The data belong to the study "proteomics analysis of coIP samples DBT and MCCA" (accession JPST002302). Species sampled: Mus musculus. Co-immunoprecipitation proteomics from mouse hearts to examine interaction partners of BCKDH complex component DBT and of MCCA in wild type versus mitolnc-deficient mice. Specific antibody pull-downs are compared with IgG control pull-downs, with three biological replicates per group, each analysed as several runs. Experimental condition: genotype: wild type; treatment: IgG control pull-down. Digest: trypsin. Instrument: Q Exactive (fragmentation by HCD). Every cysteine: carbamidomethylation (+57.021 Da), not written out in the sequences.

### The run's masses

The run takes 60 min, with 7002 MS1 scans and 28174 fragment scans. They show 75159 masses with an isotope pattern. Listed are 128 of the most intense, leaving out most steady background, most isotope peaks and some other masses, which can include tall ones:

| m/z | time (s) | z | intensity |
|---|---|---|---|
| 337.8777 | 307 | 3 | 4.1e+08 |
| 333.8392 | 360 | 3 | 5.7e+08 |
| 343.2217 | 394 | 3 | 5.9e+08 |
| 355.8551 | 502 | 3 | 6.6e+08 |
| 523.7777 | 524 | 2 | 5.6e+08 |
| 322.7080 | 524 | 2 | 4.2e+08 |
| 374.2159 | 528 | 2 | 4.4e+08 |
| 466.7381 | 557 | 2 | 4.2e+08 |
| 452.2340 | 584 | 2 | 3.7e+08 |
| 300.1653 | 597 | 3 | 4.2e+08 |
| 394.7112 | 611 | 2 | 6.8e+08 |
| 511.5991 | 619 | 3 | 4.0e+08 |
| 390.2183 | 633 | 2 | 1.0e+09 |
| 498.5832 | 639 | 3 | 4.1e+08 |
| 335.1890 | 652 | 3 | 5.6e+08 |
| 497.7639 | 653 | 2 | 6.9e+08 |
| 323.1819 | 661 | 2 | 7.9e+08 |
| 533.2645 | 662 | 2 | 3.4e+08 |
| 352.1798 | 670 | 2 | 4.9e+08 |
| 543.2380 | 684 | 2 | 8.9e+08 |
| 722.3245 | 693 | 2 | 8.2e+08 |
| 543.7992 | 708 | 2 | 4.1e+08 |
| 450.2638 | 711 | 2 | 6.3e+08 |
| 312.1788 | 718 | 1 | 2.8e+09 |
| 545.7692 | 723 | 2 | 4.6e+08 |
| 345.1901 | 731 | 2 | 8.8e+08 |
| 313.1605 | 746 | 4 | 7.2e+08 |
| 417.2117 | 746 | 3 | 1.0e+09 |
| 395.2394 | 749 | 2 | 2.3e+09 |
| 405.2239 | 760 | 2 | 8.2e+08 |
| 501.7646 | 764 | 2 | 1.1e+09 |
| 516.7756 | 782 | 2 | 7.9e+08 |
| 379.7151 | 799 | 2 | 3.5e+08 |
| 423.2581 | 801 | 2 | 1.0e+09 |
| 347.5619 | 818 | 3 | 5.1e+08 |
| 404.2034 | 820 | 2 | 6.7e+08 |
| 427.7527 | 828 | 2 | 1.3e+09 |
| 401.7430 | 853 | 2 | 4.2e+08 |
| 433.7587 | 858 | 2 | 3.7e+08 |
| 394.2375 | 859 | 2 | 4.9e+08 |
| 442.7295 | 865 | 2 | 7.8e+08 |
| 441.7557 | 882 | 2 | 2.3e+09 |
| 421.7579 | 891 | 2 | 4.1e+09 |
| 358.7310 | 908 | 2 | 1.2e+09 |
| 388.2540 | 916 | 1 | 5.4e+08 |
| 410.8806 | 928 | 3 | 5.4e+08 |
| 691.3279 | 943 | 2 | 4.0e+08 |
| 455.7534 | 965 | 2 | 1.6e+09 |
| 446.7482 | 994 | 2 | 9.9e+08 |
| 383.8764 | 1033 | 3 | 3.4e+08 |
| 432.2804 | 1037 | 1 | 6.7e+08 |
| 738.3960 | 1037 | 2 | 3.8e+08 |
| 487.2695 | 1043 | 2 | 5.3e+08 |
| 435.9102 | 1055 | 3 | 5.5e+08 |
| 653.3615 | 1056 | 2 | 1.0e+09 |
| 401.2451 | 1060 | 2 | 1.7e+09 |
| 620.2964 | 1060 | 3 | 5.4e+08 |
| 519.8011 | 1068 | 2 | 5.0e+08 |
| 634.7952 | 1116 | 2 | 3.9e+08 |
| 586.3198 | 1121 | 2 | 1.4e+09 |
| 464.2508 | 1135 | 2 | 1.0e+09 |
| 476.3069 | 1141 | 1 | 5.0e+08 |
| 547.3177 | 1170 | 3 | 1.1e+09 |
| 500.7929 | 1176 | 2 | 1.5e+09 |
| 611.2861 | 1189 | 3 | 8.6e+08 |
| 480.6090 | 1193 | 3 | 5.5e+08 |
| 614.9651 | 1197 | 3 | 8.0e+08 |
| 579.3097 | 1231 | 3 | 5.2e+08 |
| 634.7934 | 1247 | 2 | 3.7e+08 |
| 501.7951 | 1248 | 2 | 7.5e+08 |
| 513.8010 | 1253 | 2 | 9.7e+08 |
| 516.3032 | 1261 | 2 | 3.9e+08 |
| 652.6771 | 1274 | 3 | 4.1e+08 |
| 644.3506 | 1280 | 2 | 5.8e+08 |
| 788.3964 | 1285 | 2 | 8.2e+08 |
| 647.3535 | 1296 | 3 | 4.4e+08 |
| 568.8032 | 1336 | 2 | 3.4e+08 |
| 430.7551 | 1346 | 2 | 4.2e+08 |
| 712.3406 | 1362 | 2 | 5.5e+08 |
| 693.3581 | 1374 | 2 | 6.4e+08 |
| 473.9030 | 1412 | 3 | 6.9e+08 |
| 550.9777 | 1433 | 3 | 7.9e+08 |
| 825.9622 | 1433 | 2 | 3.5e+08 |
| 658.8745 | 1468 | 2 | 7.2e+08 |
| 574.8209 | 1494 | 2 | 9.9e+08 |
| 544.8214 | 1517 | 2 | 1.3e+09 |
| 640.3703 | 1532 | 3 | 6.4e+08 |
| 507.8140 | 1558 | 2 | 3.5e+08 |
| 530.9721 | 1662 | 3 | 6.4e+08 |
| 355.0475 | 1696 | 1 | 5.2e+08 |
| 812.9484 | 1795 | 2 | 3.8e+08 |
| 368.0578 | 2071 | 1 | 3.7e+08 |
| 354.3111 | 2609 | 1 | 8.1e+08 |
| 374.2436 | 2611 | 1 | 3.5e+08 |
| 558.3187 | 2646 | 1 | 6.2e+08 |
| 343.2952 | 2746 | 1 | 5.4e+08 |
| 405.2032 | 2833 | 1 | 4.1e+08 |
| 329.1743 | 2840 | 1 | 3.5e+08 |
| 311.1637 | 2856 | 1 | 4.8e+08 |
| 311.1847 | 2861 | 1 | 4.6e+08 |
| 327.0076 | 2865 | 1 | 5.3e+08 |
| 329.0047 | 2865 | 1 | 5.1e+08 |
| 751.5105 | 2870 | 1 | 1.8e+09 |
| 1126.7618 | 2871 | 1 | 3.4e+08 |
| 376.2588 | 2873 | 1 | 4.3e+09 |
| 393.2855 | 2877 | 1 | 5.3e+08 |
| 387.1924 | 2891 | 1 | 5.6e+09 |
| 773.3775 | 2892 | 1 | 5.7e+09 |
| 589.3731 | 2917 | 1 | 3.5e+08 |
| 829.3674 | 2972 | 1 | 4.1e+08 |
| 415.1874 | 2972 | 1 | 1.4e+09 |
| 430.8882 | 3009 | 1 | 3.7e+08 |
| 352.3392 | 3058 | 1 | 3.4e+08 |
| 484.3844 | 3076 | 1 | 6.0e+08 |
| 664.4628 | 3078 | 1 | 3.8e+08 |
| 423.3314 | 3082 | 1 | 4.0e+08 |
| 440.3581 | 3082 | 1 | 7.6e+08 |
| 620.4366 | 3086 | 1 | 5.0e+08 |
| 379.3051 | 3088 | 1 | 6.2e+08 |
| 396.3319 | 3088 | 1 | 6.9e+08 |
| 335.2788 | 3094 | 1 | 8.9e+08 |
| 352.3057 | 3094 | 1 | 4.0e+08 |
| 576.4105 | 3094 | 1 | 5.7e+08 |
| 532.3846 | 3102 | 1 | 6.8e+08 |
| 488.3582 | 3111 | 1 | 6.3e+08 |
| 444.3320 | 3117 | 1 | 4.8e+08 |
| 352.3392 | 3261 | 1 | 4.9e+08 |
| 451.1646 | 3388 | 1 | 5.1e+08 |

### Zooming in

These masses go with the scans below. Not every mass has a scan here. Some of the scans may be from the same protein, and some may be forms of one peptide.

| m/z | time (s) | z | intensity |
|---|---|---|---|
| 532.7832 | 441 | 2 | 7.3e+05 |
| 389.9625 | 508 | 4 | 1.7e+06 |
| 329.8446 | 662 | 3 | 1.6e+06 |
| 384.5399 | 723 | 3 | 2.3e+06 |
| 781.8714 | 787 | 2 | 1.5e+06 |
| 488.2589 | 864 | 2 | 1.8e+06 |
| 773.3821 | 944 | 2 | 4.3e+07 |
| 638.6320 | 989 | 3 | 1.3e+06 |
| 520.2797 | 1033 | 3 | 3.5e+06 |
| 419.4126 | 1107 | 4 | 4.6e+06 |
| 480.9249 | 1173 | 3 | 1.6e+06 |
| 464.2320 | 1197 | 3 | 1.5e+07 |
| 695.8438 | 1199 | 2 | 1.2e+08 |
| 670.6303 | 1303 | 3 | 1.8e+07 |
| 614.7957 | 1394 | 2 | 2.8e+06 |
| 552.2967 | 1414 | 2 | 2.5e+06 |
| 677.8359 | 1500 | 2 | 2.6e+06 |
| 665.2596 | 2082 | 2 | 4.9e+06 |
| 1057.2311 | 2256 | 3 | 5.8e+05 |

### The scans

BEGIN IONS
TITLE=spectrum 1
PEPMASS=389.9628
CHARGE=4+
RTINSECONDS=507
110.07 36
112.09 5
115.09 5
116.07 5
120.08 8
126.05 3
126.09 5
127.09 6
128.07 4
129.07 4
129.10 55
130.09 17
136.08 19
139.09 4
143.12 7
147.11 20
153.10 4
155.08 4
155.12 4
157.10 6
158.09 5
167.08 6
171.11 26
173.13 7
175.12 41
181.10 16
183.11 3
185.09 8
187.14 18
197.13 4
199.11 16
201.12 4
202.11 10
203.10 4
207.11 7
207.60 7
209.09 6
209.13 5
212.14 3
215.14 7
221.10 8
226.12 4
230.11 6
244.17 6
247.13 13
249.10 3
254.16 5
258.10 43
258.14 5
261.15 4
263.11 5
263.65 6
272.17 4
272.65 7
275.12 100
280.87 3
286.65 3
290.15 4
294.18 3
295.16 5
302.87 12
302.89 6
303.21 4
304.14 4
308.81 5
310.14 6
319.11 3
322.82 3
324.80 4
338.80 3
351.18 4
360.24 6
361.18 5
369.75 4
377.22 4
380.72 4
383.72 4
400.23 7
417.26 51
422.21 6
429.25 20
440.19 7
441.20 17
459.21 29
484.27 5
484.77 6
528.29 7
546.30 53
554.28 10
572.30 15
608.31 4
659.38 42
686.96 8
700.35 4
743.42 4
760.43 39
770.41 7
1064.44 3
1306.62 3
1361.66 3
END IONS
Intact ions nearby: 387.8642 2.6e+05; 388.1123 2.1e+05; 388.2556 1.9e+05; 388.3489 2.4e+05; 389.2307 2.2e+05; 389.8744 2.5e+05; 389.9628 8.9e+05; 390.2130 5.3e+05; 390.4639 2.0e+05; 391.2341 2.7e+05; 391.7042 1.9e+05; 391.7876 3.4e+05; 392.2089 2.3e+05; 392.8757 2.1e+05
Assigned peaks: y1+ +R (175.12), y2+ +K (303.21), y3+ +G (360.24), y4+ +G (417.26), y4++ (209.13), y5+ +E (546.30), y6+ +L (659.38), y7+ +T (760.43), y7++ (380.72), y8++ +P (429.25), b2+ +HH (275.12), b4+ +PS (459.21), b4++ (230.11), b5+ +I (572.30), b5++ (286.65), b6+ +Q (700.35), y1-NH3+ (158.09), y4-NH3+ (400.23), y5-H2O+ (528.29), y9-H2O++ (484.27), b4-H2O+ (441.20), b4-H2O++ (221.10), b5-H2O+ (554.28), a2+ (247.13), int(PS-CO) (157.10), int(PS-H2O) (167.08), int(PT-CO) (171.11), int(SI-CO) (173.13), int(PT-H2O) (181.10), int(SI-H2O) (183.11), int(PS) (185.09), int(TL-CO) (187.14), int(TL-H2O) (197.13), int(PT) (199.11), int(SI) (201.12), int(TL) (215.14), int(QP) (226.12), Imm-H (110.07), Imm-R-NH3 (112.09)
ID: HHPSIQPTLEGGKR
Assignment confidence: high

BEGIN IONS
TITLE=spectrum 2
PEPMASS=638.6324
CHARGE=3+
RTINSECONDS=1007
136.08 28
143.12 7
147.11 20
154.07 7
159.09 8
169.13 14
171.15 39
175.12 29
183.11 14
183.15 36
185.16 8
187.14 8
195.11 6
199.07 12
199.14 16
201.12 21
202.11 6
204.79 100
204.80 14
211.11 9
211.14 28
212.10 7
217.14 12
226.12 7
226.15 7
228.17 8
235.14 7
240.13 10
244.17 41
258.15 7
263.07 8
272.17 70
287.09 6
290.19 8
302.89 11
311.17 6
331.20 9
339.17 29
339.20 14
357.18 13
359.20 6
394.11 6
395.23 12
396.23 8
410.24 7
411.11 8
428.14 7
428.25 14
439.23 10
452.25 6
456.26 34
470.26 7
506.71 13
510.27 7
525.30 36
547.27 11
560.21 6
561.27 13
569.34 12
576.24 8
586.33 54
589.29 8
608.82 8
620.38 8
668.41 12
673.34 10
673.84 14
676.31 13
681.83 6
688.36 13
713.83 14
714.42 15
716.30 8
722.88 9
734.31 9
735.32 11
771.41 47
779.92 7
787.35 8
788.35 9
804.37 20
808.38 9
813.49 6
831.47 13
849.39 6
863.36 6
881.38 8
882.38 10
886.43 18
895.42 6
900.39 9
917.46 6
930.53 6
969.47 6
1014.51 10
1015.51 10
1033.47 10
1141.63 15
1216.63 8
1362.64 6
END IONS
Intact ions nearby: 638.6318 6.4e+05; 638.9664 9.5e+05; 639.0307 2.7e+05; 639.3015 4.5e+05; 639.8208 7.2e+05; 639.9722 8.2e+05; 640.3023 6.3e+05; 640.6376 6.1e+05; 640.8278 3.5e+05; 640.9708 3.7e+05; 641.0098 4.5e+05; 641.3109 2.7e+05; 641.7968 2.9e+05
Assigned peaks: y1+ +K (147.11), y2+ +P (244.17), y3+ +S (331.20), y5+ +SE (547.27), y6+ +E (676.31), y7+ +Q (804.37), y8+ +L (917.46), y9+ +P (1014.51), y2-H2O+ (226.15), y7-NH3+ (787.35), b5-H2O+ (576.24), b7-H2O+ (734.31), b8-H2O+ (881.38), b7-H2O+ 13C (735.32), y7-NH3+ 13C (788.35), b8-H2O+ 13C (882.38), y9+ 13C (1015.51)
ID: EPHTEASFPLQESESPK via the M+1 peak
Assignment confidence: fairly high

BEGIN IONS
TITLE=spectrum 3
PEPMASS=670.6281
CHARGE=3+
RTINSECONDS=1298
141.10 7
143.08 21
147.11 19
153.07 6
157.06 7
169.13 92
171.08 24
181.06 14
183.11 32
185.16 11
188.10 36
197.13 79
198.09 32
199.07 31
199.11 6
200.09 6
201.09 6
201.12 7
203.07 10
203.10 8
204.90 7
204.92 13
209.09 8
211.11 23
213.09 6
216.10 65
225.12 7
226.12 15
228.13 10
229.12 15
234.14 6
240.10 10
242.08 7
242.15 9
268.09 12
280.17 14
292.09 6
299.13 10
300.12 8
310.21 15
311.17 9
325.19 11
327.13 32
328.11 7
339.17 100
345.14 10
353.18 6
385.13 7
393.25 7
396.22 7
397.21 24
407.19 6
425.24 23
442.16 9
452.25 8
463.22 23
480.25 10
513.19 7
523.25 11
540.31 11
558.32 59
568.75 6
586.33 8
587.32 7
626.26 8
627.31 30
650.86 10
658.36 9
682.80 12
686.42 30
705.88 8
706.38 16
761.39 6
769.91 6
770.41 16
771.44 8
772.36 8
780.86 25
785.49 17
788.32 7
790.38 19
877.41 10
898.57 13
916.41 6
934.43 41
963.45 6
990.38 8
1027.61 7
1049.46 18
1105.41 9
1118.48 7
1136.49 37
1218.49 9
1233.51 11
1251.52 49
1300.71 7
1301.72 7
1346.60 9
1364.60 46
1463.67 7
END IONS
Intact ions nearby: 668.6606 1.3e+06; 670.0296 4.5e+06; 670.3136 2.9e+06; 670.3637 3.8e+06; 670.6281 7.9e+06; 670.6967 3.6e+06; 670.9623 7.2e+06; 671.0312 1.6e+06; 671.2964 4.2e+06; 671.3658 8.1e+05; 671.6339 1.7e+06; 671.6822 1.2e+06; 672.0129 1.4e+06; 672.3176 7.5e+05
Assigned peaks: nothing assigned
ID: not identified

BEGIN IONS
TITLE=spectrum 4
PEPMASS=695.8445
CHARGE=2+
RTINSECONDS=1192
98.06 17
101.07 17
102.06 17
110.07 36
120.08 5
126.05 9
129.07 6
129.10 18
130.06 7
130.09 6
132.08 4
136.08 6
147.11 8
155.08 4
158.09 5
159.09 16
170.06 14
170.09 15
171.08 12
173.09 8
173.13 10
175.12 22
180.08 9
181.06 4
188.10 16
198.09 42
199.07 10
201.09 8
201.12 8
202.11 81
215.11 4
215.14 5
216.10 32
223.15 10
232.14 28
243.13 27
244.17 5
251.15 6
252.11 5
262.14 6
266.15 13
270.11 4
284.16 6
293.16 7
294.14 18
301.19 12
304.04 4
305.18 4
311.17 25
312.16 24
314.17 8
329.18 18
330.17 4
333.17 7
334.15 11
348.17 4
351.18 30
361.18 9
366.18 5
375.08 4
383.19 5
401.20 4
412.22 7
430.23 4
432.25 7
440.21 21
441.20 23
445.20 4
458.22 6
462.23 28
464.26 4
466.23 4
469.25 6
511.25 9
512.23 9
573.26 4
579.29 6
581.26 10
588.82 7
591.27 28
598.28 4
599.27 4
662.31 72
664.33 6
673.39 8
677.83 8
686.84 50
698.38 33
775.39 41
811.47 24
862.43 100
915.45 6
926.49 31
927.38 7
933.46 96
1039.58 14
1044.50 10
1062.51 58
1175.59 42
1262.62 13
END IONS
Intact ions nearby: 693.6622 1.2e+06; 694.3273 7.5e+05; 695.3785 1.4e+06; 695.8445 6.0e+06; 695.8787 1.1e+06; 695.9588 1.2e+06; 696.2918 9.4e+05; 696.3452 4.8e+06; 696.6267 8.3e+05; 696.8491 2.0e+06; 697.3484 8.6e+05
Assigned peaks: y1+ +R (175.12), y2+ +G (232.14), y3+ +E (361.18), y4+ +T (462.23), y5+ +E (591.27), y6+ +A (662.31), y7+ +L (775.39), y8+ +S (862.43), y9+ +A (933.46), y10+ +E (1062.51), y11+ +L (1175.59), y12+ +S (1262.62), b2+ +QS (216.10), b3+ +L (329.18), b4+ +E (458.22), y1-NH3+ (158.09), y2-NH3+ (215.11), y4-NH3+ (445.20), y5-H2O+ (573.26), y9-H2O+ (915.45), y10-H2O+ (1044.50), y11-H2O++ (579.29), b2-H2O+ (198.09), b2-NH3+ (199.07), b3-H2O+ (311.17), b3-NH3+ (312.16), b4-H2O+ (440.21), b4-NH3+ (441.20), b5-H2O+ (511.25), b5-NH3+ (512.23), b6-H2O+ (598.28), b6-NH3+ (599.27), a1+ (101.07), a2+ (188.10), a3+ (301.19), a4+ (430.23), precursor-H2O++ (686.84), int(EA-CO) (173.09), int(SL-CO) (173.13), int(EA) (201.09), int(SL) (201.12), int(LE-CO) (215.14), int(LE) (243.13), int(LEA) (314.17), int(SLE) (330.17), int(SLEA) (401.20), Imm-E (102.06)
ID: QSLEASLAETEGR
Assignment confidence: high

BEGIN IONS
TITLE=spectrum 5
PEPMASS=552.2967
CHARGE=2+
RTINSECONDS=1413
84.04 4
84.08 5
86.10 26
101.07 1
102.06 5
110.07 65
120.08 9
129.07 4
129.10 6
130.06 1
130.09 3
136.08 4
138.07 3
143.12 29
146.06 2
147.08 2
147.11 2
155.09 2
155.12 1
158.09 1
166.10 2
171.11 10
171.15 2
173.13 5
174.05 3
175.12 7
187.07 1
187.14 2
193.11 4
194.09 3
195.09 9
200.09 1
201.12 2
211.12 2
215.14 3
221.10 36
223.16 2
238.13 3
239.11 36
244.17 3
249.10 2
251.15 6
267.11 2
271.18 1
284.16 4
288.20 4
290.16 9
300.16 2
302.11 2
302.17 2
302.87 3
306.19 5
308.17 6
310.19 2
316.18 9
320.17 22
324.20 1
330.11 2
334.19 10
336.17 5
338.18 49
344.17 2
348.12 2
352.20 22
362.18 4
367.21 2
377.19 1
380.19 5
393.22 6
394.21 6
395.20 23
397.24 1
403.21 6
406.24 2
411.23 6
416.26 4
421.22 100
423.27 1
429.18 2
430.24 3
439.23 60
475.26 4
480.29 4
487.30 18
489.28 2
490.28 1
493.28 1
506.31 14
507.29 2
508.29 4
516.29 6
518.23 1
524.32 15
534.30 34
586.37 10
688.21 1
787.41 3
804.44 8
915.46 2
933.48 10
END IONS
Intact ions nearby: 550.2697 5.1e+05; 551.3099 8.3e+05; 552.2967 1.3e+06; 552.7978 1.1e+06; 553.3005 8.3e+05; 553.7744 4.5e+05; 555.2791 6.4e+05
Assigned peaks: y1+ +R (175.12), y2+ +I (288.20), y3+ +Q (416.26), y4+ +A (487.30), y5+ +V (586.37), y6+ +W(diox) (804.44), y7+ +E (933.48), b2+ +GL (171.11), b3+ +E (300.16), b4+ +W(diox) (518.23), y1-NH3+ (158.09), y2-NH3+ (271.18), y6-NH3+ (787.41), y6-NH3++ (394.21), y7-H2O+ (915.46), a2+ (143.12), Imm-E-H2O (84.04), Imm-L/I (86.10), Imm-Q (101.07), Imm-E (102.06)
ID: GLEW(diox)VAQIR
Assignment confidence: medium

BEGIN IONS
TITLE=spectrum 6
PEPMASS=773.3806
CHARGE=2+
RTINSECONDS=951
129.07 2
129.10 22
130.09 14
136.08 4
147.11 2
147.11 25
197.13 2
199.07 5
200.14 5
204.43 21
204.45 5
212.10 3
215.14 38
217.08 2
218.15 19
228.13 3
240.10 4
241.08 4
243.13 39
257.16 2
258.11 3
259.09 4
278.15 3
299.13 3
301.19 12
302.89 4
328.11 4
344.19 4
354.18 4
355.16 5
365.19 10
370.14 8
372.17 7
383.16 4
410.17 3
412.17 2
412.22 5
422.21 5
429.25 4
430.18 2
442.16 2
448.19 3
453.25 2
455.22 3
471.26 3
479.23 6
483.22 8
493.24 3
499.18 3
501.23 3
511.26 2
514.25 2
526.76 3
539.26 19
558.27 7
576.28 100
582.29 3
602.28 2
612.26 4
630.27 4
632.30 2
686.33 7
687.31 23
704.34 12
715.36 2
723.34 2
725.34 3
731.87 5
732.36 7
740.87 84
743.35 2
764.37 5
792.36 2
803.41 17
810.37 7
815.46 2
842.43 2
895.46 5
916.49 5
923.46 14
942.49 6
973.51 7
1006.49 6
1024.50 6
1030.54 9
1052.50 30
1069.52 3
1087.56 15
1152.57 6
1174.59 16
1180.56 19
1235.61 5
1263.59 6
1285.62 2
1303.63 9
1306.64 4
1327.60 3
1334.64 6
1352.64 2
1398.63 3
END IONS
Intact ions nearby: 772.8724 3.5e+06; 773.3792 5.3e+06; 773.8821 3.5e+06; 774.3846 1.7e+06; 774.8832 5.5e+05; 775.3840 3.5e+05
Assigned peaks: y1+ +K (147.11), y2+ +M (278.15), y3+ +S (365.19), y4+ +G (422.21), y5+ +G (479.23), y6+ +P (576.28), y7+ +Q (704.34), y8+ +V (803.41), y9+ +L (916.49), y10+ +G (973.51), y11+ +G (1030.54), y12+ +G (1087.56), y13+ +S (1174.59), y14+ +E (1303.63), b2+ +LE (243.13), b3+ +E (372.17), b7+ (630.27), b8+ +L (743.35), b9+ +V (842.43), y1-H2O+ (129.10), y1-NH3+ (130.09), y6-H2O+ (558.27), y7-H2O+ (686.33), y7-NH3+ (687.31), y14-H2O+ (1285.62), b7-H2O+ (612.26), b8-H2O+ (725.34), a2+ (215.14), a7+ (602.28), a8+ (715.36), int(ES-H2O) (199.07), int(VQ-CO) (200.14), int(PGG) (212.10), int(ES) (217.08), int(VQ) (228.13), int(EE-H2O) (241.08), int(EE) (259.09), int(PGGS) (299.13), int(PGGSM) (430.18)
ID: LEESGGGLVQPGGSMK
Assignment confidence: medium
Other contenders: IEESGGGLVQPGGSMK - very low
The I/L forms fit the peaks equally well.

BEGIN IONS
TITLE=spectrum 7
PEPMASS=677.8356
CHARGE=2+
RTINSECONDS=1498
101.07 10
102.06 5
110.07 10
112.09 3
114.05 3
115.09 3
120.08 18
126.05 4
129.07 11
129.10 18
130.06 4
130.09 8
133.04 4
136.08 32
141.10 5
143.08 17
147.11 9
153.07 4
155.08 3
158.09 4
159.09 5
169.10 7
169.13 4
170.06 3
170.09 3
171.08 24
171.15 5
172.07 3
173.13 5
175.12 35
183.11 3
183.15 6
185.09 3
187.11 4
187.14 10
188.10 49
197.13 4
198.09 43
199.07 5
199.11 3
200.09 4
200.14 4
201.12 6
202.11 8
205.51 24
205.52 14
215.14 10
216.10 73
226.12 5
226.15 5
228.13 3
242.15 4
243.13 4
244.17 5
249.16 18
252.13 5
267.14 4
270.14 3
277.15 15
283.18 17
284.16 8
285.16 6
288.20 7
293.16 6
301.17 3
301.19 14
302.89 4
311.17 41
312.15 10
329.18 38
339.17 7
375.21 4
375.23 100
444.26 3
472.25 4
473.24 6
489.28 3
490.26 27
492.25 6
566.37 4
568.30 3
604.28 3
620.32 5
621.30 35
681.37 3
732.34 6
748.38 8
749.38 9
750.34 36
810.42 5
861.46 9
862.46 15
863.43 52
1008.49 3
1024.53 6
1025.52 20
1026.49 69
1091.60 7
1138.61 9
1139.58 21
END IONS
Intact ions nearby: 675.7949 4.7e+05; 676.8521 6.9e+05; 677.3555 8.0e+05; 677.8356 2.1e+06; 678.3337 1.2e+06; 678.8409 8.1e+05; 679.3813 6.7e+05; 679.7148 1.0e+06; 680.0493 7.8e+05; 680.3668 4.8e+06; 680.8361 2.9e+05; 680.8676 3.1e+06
Assigned peaks: y1+ +R (175.12), y2+ +L (288.20), y3+ +S (375.23), y4+ +S(fo) (490.26), y5+ +M (621.30), y6+ +E (750.34), y7+ +L (863.43), y8+ +Y (1026.49), y9+ +L (1139.58), b2+ +NT (216.10), b3+ +L (329.18), b4+ +Y (492.25), y1-NH3+ (158.09), y4-H2O+ (472.25), y4-NH3+ (473.24), y5-NH3+ (604.28), y6-H2O+ (732.34), y8-H2O+ (1008.49), b2-H2O+ (198.09), b2-NH3+ (199.07), b3-H2O+ (311.17), b3-NH3+ (312.15), a2+ (188.10), a3+ (301.19), int(SL-CO) (173.13), int(SL-H2O) (183.11), int(TL-CO) (187.14), int(TL-H2O) (197.13), int(SL) (201.12), int(TL) (215.14), int(LE) (243.13), int(LY-CO) (249.16), int(LY) (277.15), Imm-E (102.06), Imm-R-NH3 (112.09), Imm-Y (136.08)
ID: NTLYLEMS(fo)SLR
Assignment confidence: fairly high
Other contenders: NTLYLEMSS(fo)LR - very low
Positional isomers that this scan does not fully resolve.

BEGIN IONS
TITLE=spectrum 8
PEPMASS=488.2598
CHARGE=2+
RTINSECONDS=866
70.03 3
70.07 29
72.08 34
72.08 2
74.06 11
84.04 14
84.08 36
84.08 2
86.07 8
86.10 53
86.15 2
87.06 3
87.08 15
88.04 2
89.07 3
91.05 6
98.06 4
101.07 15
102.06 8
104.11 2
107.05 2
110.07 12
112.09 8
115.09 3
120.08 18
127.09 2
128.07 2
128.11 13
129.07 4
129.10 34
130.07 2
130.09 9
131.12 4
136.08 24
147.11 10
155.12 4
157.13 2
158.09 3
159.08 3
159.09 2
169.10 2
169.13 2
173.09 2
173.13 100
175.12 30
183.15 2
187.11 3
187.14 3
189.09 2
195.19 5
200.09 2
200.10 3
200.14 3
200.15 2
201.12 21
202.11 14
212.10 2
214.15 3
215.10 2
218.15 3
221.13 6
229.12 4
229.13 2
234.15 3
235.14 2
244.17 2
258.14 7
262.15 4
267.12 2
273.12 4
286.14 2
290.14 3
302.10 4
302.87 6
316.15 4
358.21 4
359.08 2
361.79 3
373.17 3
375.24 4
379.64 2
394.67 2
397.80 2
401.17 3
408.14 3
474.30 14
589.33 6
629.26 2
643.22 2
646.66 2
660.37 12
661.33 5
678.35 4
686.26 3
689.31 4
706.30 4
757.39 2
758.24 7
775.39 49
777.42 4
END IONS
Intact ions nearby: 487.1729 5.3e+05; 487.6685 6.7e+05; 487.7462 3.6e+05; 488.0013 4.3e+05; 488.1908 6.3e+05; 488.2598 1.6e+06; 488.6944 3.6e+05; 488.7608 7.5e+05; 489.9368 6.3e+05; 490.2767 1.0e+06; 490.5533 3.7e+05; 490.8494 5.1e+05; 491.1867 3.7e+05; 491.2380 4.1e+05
Assigned peaks: y1+ +R (175.12), y2+ +S (262.15), y3+ +L (375.24), y4+ +V (474.30), y5+ +D (589.33), y6+ +A (660.37), y7+ +D (775.39), b2+ +TV (201.12), b3+ +D (316.15), y1-NH3+ (158.09), y3-NH3+ (358.21), y7-H2O+ (757.39), a1+ (74.06), a2+ (173.13), int(VD-CO) (187.11), int(VD) (215.10), int(VDA) (286.14), int(DAD) (302.10), int(VDAD) (401.17), Imm-V (72.08), Imm-L/I (86.10), Imm-D (88.04), Imm-R-NH3 (112.09)
ID: TVDADVLSR
Assignment confidence: high

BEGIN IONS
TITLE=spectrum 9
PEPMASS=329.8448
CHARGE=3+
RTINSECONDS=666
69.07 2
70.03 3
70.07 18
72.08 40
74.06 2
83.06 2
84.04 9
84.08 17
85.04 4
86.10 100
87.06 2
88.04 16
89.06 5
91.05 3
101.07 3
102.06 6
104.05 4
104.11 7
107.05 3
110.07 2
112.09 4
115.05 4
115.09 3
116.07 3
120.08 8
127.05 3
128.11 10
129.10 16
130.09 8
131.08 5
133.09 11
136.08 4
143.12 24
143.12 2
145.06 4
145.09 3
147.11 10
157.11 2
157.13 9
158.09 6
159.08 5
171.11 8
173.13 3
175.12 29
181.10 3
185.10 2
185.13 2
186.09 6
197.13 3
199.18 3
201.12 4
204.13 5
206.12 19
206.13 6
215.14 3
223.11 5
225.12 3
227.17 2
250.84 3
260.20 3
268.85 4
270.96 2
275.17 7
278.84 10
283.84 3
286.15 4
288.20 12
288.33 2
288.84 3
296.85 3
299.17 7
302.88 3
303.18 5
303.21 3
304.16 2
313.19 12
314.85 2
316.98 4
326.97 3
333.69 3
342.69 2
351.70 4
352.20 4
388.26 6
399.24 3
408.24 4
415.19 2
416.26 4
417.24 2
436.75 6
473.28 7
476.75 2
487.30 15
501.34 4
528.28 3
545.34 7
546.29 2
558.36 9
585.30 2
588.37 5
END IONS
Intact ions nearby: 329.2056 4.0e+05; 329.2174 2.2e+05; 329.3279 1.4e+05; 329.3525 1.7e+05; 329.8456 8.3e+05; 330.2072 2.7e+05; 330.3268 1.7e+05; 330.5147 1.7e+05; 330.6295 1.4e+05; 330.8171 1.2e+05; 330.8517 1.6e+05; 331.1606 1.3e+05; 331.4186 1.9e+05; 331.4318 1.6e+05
Assigned peaks: y1+ +R (175.12), y2+ +I (288.20), y3+ +E (417.24), y4+ +E (546.29), y5++ +R (351.70), y6++ +L (408.24), y7++ +G (436.75), y1-H2O+ (157.11), y1-NH3+ (158.09), y3-H2O+ (399.24), y4-H2O+ (528.28), y5-H2O++ (342.69), a1+ (88.04), a2+ (145.06), int(REE) (415.19), Imm-E-H2O (84.04), Imm-L/I (86.10), Imm-E (102.06), Imm-R-NH3 (112.09)
ID: DGLREEIR
Assignment confidence: high

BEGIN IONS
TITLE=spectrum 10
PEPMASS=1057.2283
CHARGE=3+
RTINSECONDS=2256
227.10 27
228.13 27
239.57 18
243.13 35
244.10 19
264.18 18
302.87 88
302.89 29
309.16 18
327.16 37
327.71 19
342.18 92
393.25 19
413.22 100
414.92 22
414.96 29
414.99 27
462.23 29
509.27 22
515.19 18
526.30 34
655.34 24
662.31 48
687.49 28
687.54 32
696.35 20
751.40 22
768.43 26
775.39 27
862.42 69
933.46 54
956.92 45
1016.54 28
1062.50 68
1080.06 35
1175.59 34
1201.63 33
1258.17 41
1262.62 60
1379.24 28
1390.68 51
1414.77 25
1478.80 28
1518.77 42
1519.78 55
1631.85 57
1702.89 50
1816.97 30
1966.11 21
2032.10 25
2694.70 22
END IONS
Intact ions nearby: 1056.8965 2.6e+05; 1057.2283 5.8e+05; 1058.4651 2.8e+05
Against scan 4, the neutral mass is about 1778.99 Da heavier. The peaks in common include scan 4's y4+, y6+, y7+, y8+, y9+, y10+, y11+ and y12+.
Assigned peaks: y4+ (462.23), y6+ +AE (662.31), y7+ +L (775.39), y8+ +S (862.42), y9+ +A (933.46), y10+ +E (1062.50), y11+ +L (1175.59), y12+ +S (1262.62), y13+ +Q (1390.68), y14+ +K (1518.77), y15+ +L (1631.85), y16+ +A (1702.89), y19++ +SQ(deam)L (1016.54), y22++ +ELQ (1201.63), y23++ +I (1258.17), y25++ +LE (1379.24), y26++ +A (1414.77), y27++ +Q (1478.80), b3+ +NVQ (342.18), b4+ +A (413.22), b5+ +L (526.30), b6+ +E (655.34), b7+ +I (768.43), y28-NH3++ (1519.78), b5-NH3+ (509.27), b7-NH3+ (751.40), int(VQ) (228.13), int(LE) (243.13)
ID: NVQALEIELQSQ(deam)LALKQSLEASLAETEGR
Assignment confidence: low
Other contenders: NVQALEIELQ(deam)SQLALKQSLEASLAETEGR - very low; NVQALEIELQSQLALKQSLEASLAETEGR via the M+1 peak - very low

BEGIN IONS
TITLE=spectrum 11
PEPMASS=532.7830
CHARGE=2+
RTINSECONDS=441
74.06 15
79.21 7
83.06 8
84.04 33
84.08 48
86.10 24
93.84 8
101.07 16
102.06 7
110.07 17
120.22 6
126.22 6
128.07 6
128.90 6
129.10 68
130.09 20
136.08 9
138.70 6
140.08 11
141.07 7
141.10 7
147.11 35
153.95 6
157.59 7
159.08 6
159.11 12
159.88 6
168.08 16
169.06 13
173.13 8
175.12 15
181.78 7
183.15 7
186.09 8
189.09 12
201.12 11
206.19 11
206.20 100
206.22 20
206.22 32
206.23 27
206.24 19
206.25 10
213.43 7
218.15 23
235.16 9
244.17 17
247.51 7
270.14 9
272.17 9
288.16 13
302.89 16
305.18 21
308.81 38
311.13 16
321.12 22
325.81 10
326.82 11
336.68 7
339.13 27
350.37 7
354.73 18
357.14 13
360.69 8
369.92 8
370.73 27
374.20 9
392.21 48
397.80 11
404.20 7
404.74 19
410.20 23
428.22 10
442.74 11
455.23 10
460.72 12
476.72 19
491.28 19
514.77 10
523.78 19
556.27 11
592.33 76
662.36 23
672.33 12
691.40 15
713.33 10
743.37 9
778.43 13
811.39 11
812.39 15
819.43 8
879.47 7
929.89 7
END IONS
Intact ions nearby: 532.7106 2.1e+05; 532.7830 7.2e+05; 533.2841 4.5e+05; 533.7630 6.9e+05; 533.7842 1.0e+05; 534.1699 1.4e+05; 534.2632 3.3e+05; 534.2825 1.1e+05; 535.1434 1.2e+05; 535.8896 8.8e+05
Assigned peaks: y1+ +K (147.11), y2+ +A (218.15), y3+ +S (305.18), y4+ +S (392.21), y5+ +V (491.28), y6+ +T (592.33), y7+ +V (691.40), y8+ +S (778.43), y9+ +T (879.47), b2+ +QG (186.09), y1-H2O+ (129.10), y1-NH3+ (130.09), y2-NH3+ (201.12), y3-NH3+ (288.16), y4-H2O+ (374.20), b2-H2O+ (168.08), b2-NH3+ (169.06), b4-NH3+ (357.14), b5-H2O+ (455.23), b6-H2O+ (556.27), a1+ (101.07), precursor-H2O++ (523.78), Imm-T (74.06), Imm-Q-NH3 (84.04), Imm-K-NH3 (84.08)
ID: QGTSVTVSSAK
Assignment confidence: high

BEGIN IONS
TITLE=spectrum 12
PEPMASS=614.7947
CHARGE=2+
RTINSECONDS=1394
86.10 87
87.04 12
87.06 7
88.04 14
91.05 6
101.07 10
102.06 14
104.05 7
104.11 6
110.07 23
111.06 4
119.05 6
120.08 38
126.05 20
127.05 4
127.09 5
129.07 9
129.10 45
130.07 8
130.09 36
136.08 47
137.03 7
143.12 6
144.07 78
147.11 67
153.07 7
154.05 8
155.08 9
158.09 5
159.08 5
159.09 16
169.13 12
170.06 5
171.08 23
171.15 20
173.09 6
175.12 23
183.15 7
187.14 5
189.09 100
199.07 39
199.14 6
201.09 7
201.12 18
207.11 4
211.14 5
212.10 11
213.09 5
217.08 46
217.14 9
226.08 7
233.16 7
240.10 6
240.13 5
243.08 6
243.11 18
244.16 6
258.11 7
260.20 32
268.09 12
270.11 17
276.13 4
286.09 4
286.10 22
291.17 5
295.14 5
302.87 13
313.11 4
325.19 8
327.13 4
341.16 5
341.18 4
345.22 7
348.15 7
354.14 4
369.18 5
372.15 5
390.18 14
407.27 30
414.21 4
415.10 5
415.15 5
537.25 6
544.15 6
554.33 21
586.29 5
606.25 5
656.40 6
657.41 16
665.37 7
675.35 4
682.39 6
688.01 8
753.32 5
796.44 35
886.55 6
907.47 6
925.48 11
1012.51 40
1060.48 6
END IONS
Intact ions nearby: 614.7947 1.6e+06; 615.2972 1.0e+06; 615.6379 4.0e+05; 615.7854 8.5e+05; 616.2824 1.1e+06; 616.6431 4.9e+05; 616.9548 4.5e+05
Assigned peaks: y1+ +K (147.11), y2+ +L (260.20), y3+ +F (407.27), y4+ +F (554.33), y5+ +Q (682.39), y6+ +N (796.44), y7+ +E (925.48), y8+ +S (1012.51), b2+ +DT (217.08), y1-H2O+ (129.10), y1-NH3+ (130.09), y5-NH3+ (665.37), y7-H2O+ (907.47), b2-H2O+ (199.07), b3-H2O+ (286.10), b4-H2O+ (415.15), a1+ (88.04), a2+ (189.09), int(NQ) (243.11), int(QF) (276.13), int(FF) (295.14), int(ENQ-H2O) (354.14), int(ENQ) (372.15), int(NQF) (390.18), int(NQFF) (537.25), Imm-L/I (86.10), Imm-N (87.06), Imm-Q (101.07), Imm-E (102.06), Imm-F (120.08)
ID: DTSENQFFLK
Assignment confidence: high

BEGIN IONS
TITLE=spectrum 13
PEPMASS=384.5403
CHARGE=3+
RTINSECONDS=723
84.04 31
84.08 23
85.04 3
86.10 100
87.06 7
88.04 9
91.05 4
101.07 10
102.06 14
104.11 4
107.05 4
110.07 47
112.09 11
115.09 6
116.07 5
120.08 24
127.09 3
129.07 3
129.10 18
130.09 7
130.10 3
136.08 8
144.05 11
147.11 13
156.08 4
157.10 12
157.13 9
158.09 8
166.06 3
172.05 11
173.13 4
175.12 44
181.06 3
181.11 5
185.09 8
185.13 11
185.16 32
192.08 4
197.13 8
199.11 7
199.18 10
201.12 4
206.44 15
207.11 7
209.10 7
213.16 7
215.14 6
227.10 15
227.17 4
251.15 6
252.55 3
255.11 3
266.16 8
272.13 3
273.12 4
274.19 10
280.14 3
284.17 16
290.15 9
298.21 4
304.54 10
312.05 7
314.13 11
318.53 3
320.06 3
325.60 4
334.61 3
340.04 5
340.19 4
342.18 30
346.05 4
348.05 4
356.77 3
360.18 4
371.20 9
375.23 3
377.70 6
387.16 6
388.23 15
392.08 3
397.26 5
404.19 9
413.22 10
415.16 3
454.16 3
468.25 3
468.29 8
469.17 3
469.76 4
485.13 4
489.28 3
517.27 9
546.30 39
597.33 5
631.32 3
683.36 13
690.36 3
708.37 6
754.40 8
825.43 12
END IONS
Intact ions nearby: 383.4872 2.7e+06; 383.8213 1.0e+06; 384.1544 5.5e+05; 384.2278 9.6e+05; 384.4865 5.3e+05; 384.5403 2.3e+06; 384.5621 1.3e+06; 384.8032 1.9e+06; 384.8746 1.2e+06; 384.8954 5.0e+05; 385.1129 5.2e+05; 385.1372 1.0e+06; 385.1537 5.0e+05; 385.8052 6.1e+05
Assigned peaks: y1+ +K (147.11), y2+ +H (284.17), y3+ +L (397.26), y4+ +A (468.29), y5+ +E (597.33), b2+ +SP (185.09), b3+ +E (314.13), y1-H2O+ (129.10), y1-NH3+ (130.09), y2-H2O+ (266.16), y6-NH3+ (708.37), a2+ (157.10), int(PEI) (340.19), int(PEIQ) (468.25), Imm-E-H2O (84.04), Imm-K-NH3 (84.08), Imm-L/I (86.10), Imm-Q (101.07), Imm-E (102.06), Imm-H (110.07)
ID: SPEIQEALHK
Assignment confidence: high
Likely also present: VLIAAHGNSLR (3+, m/z 384.23): y1+ (175.12), b2+ (213.16), y3+ (375.23), y4+ (489.28), y5+ (546.30), y6+ (683.36), y7+ (754.40), y8+ (825.43)

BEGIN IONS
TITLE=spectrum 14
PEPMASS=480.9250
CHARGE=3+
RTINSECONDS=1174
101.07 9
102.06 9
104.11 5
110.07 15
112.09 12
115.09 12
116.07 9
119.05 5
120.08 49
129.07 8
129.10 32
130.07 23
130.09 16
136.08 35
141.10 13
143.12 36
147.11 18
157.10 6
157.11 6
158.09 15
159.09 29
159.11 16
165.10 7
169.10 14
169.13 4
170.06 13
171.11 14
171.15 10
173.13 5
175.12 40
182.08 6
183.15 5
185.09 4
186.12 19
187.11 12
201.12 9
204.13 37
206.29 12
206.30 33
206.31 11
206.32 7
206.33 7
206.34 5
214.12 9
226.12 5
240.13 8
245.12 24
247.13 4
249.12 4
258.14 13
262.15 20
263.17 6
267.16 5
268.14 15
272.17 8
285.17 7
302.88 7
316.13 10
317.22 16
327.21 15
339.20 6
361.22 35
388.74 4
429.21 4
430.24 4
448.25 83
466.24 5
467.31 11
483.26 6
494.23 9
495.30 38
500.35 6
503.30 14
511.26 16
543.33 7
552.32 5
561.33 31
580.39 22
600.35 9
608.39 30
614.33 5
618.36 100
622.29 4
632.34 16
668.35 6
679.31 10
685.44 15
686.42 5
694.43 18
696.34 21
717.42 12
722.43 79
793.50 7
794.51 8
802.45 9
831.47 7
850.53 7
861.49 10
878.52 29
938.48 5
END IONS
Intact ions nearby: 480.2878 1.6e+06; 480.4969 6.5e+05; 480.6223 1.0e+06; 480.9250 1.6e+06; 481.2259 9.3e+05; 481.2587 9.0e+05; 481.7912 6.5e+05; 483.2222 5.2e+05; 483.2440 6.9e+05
Assigned peaks: y1+ +K (147.11), y2+ +G (204.13), y3+ +I (317.22), y3++ (159.11), y4+ +W (503.30), y5+ +E (632.34), y7+ +GL (802.45), b2+ +QR (285.17), b4+ +PE (511.26), b6+ +QG (696.34), b8+ +LE (938.48), y1-H2O+ (129.10), y1-NH3+ (130.09), y2-H2O+ (186.12), y2-NH3+ (187.11), y5-H2O+ (614.33), b2-H2O+ (267.16), b2-NH3+ (268.14), b4-NH3+ (494.23), b4-H2O++ (247.13), b5-NH3+ (622.29), b6-NH3+ (679.31), a1+ (101.07), a4+ (483.26), a6+ (668.35), Imm-E (102.06), Imm-R-NH3 (112.09), Imm-W (159.09)
ID: QRPEQGLEWIGK
Assignment confidence: high

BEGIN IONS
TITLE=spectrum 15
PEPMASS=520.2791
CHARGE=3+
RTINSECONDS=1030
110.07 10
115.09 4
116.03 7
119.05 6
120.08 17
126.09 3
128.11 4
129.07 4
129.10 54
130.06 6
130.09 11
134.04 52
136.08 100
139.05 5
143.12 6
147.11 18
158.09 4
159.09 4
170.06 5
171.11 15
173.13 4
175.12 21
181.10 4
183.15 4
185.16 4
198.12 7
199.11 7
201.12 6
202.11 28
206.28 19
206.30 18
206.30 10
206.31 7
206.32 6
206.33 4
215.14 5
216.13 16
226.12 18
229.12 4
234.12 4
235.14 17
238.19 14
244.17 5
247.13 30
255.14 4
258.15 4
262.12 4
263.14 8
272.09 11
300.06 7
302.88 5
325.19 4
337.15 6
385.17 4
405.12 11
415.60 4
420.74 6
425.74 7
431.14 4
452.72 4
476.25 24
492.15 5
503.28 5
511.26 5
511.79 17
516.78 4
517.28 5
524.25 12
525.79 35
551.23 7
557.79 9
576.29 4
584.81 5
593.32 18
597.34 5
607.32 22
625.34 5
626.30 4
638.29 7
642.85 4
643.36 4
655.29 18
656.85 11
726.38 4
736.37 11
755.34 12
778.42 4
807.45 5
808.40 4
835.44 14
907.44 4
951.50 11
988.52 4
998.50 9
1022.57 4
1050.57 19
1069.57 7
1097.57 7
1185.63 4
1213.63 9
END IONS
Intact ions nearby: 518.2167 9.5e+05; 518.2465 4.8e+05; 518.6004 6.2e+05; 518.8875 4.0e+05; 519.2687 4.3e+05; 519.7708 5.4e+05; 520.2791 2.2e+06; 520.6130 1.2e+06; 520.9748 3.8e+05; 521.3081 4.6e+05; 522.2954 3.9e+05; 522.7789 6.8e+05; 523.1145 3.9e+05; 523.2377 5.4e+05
Assigned peaks: nothing assigned
ID: no reliable match

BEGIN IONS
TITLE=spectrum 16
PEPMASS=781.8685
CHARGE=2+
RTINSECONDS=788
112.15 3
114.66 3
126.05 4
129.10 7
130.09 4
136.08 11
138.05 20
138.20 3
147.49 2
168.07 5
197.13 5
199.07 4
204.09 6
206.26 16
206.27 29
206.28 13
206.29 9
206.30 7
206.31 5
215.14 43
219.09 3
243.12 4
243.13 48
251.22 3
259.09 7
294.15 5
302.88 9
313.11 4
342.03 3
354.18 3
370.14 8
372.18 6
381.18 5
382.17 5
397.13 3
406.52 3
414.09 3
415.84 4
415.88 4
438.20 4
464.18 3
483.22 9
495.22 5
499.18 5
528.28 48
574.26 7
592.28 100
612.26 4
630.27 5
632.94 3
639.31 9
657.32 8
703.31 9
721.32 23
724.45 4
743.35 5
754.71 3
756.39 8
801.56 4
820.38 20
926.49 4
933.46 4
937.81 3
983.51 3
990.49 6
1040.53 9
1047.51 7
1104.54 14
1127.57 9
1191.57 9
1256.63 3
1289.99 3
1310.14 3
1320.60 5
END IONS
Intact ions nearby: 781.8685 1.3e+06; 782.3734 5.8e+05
Assigned peaks: y2+ +M(ox)K (294.15), y3+ +S (381.18), y4+ +G (438.20), y5+ +G (495.22), y6+ +P (592.28), y7+ +Q(deam) (721.32), y8+ +V (820.38), y9+ +L (933.46), y10+ +G (990.49), y11+ +G (1047.51), y12+ +G (1104.54), y13+ +S (1191.57), y14+ +E (1320.60), b2+ +LE (243.13), b3+ +E (372.18), b7+ (630.27), b8+ +L (743.35), y1-H2O+ (129.10), y1-NH3+ (130.09), y6-CH4SO+ (528.28), y6-H2O+ (574.26), y7-CH4SO+ (657.32), y7-H2O+ (703.31), y8-CH4SO+ (756.39), y10-CH4SO+ (926.49), y11-CH4SO+ (983.51), y12-CH4SO+ (1040.53), y13-CH4SO+ (1127.57), b7-H2O+ (612.26), a2+ (215.14), int(EE) (259.09)
ID: LEESGGGLVQ(deam)PGGSM(ox)K
Assignment confidence: medium
Other contenders: IEESGGGLVQ(deam)PGGSM(ox)K - very low
The I/L forms fit the peaks equally well.

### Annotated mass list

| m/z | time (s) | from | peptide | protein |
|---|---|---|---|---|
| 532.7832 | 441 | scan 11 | QGTSVTVSSAK | Igh |
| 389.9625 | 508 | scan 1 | HHPSIQPTLEGGKR | Etfdh |
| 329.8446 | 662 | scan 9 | DGLREEIR | Sync |
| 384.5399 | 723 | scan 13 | SPEIQEALHK | Cyp27a1 |
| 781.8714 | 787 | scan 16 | LEESGGGLVQ(deam)PGGSM(ox)K (I or L uncertain) | Igh |
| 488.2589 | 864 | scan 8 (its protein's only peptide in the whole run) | TVDADVLSR | Ncln (rests on one peptide) |
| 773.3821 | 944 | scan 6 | LEESGGGLVQPGGSMK (I or L uncertain) | Igh |
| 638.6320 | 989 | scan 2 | EPHTEASFPLQESESPK via the M+1 peak | Sync |
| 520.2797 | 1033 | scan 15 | not assigned | - |
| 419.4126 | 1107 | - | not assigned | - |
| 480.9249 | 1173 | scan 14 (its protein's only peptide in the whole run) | QRPEQGLEWIGK | IgG1 heavy chain VDJ region (X5J5F2) (rests on one peptide) |
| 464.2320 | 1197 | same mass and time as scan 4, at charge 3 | QSLEASLAETEGR | KRT10 of Homo sapiens (or a close relative), a contaminant |
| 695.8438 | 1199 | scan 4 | QSLEASLAETEGR | KRT10 of Homo sapiens (or a close relative), a contaminant |
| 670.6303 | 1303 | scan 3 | not assigned | - |
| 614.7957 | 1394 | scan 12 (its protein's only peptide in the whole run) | DTSENQFFLK | Ig heavy chain V region MOPC 315 (P01822) (rests on one peptide) |
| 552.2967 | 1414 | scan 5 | GLEW(diox)VAQIR (uncertain) | Igh, if the peptide is right |
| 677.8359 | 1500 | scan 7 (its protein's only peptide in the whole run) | NTLYLEMS(fo)SLR (site uncertain) | IgA heavy chain variable region (K7TDT7) (rests on one peptide) |
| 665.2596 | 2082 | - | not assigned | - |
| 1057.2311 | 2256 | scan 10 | NVQALEIELQSQ(deam)LALKQSLEASLAETEGR (modification uncertain) | KRT10 of Homo sapiens (or a close relative), a contaminant |

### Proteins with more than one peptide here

- Scans 2 and 9: 2 peptides of Syncoilin (Sync, Q9EPM5). These scans cover residues 18-34 and 222-229 of its 470 residues.
- Scans 4 and 10: 2 peptides of Keratin, type I cytoskeletal 10 (KRT10, P13645, Homo sapiens), a common contaminant. These scans cover residues 371-399 of its 584 residues.
- Scans 6, 11 and 16: 2 peptides of Igh protein (Igh, Q6PIP8). These scans cover residues 23-38 and 126-136 of its 464 residues. Scan 5 may belong here too.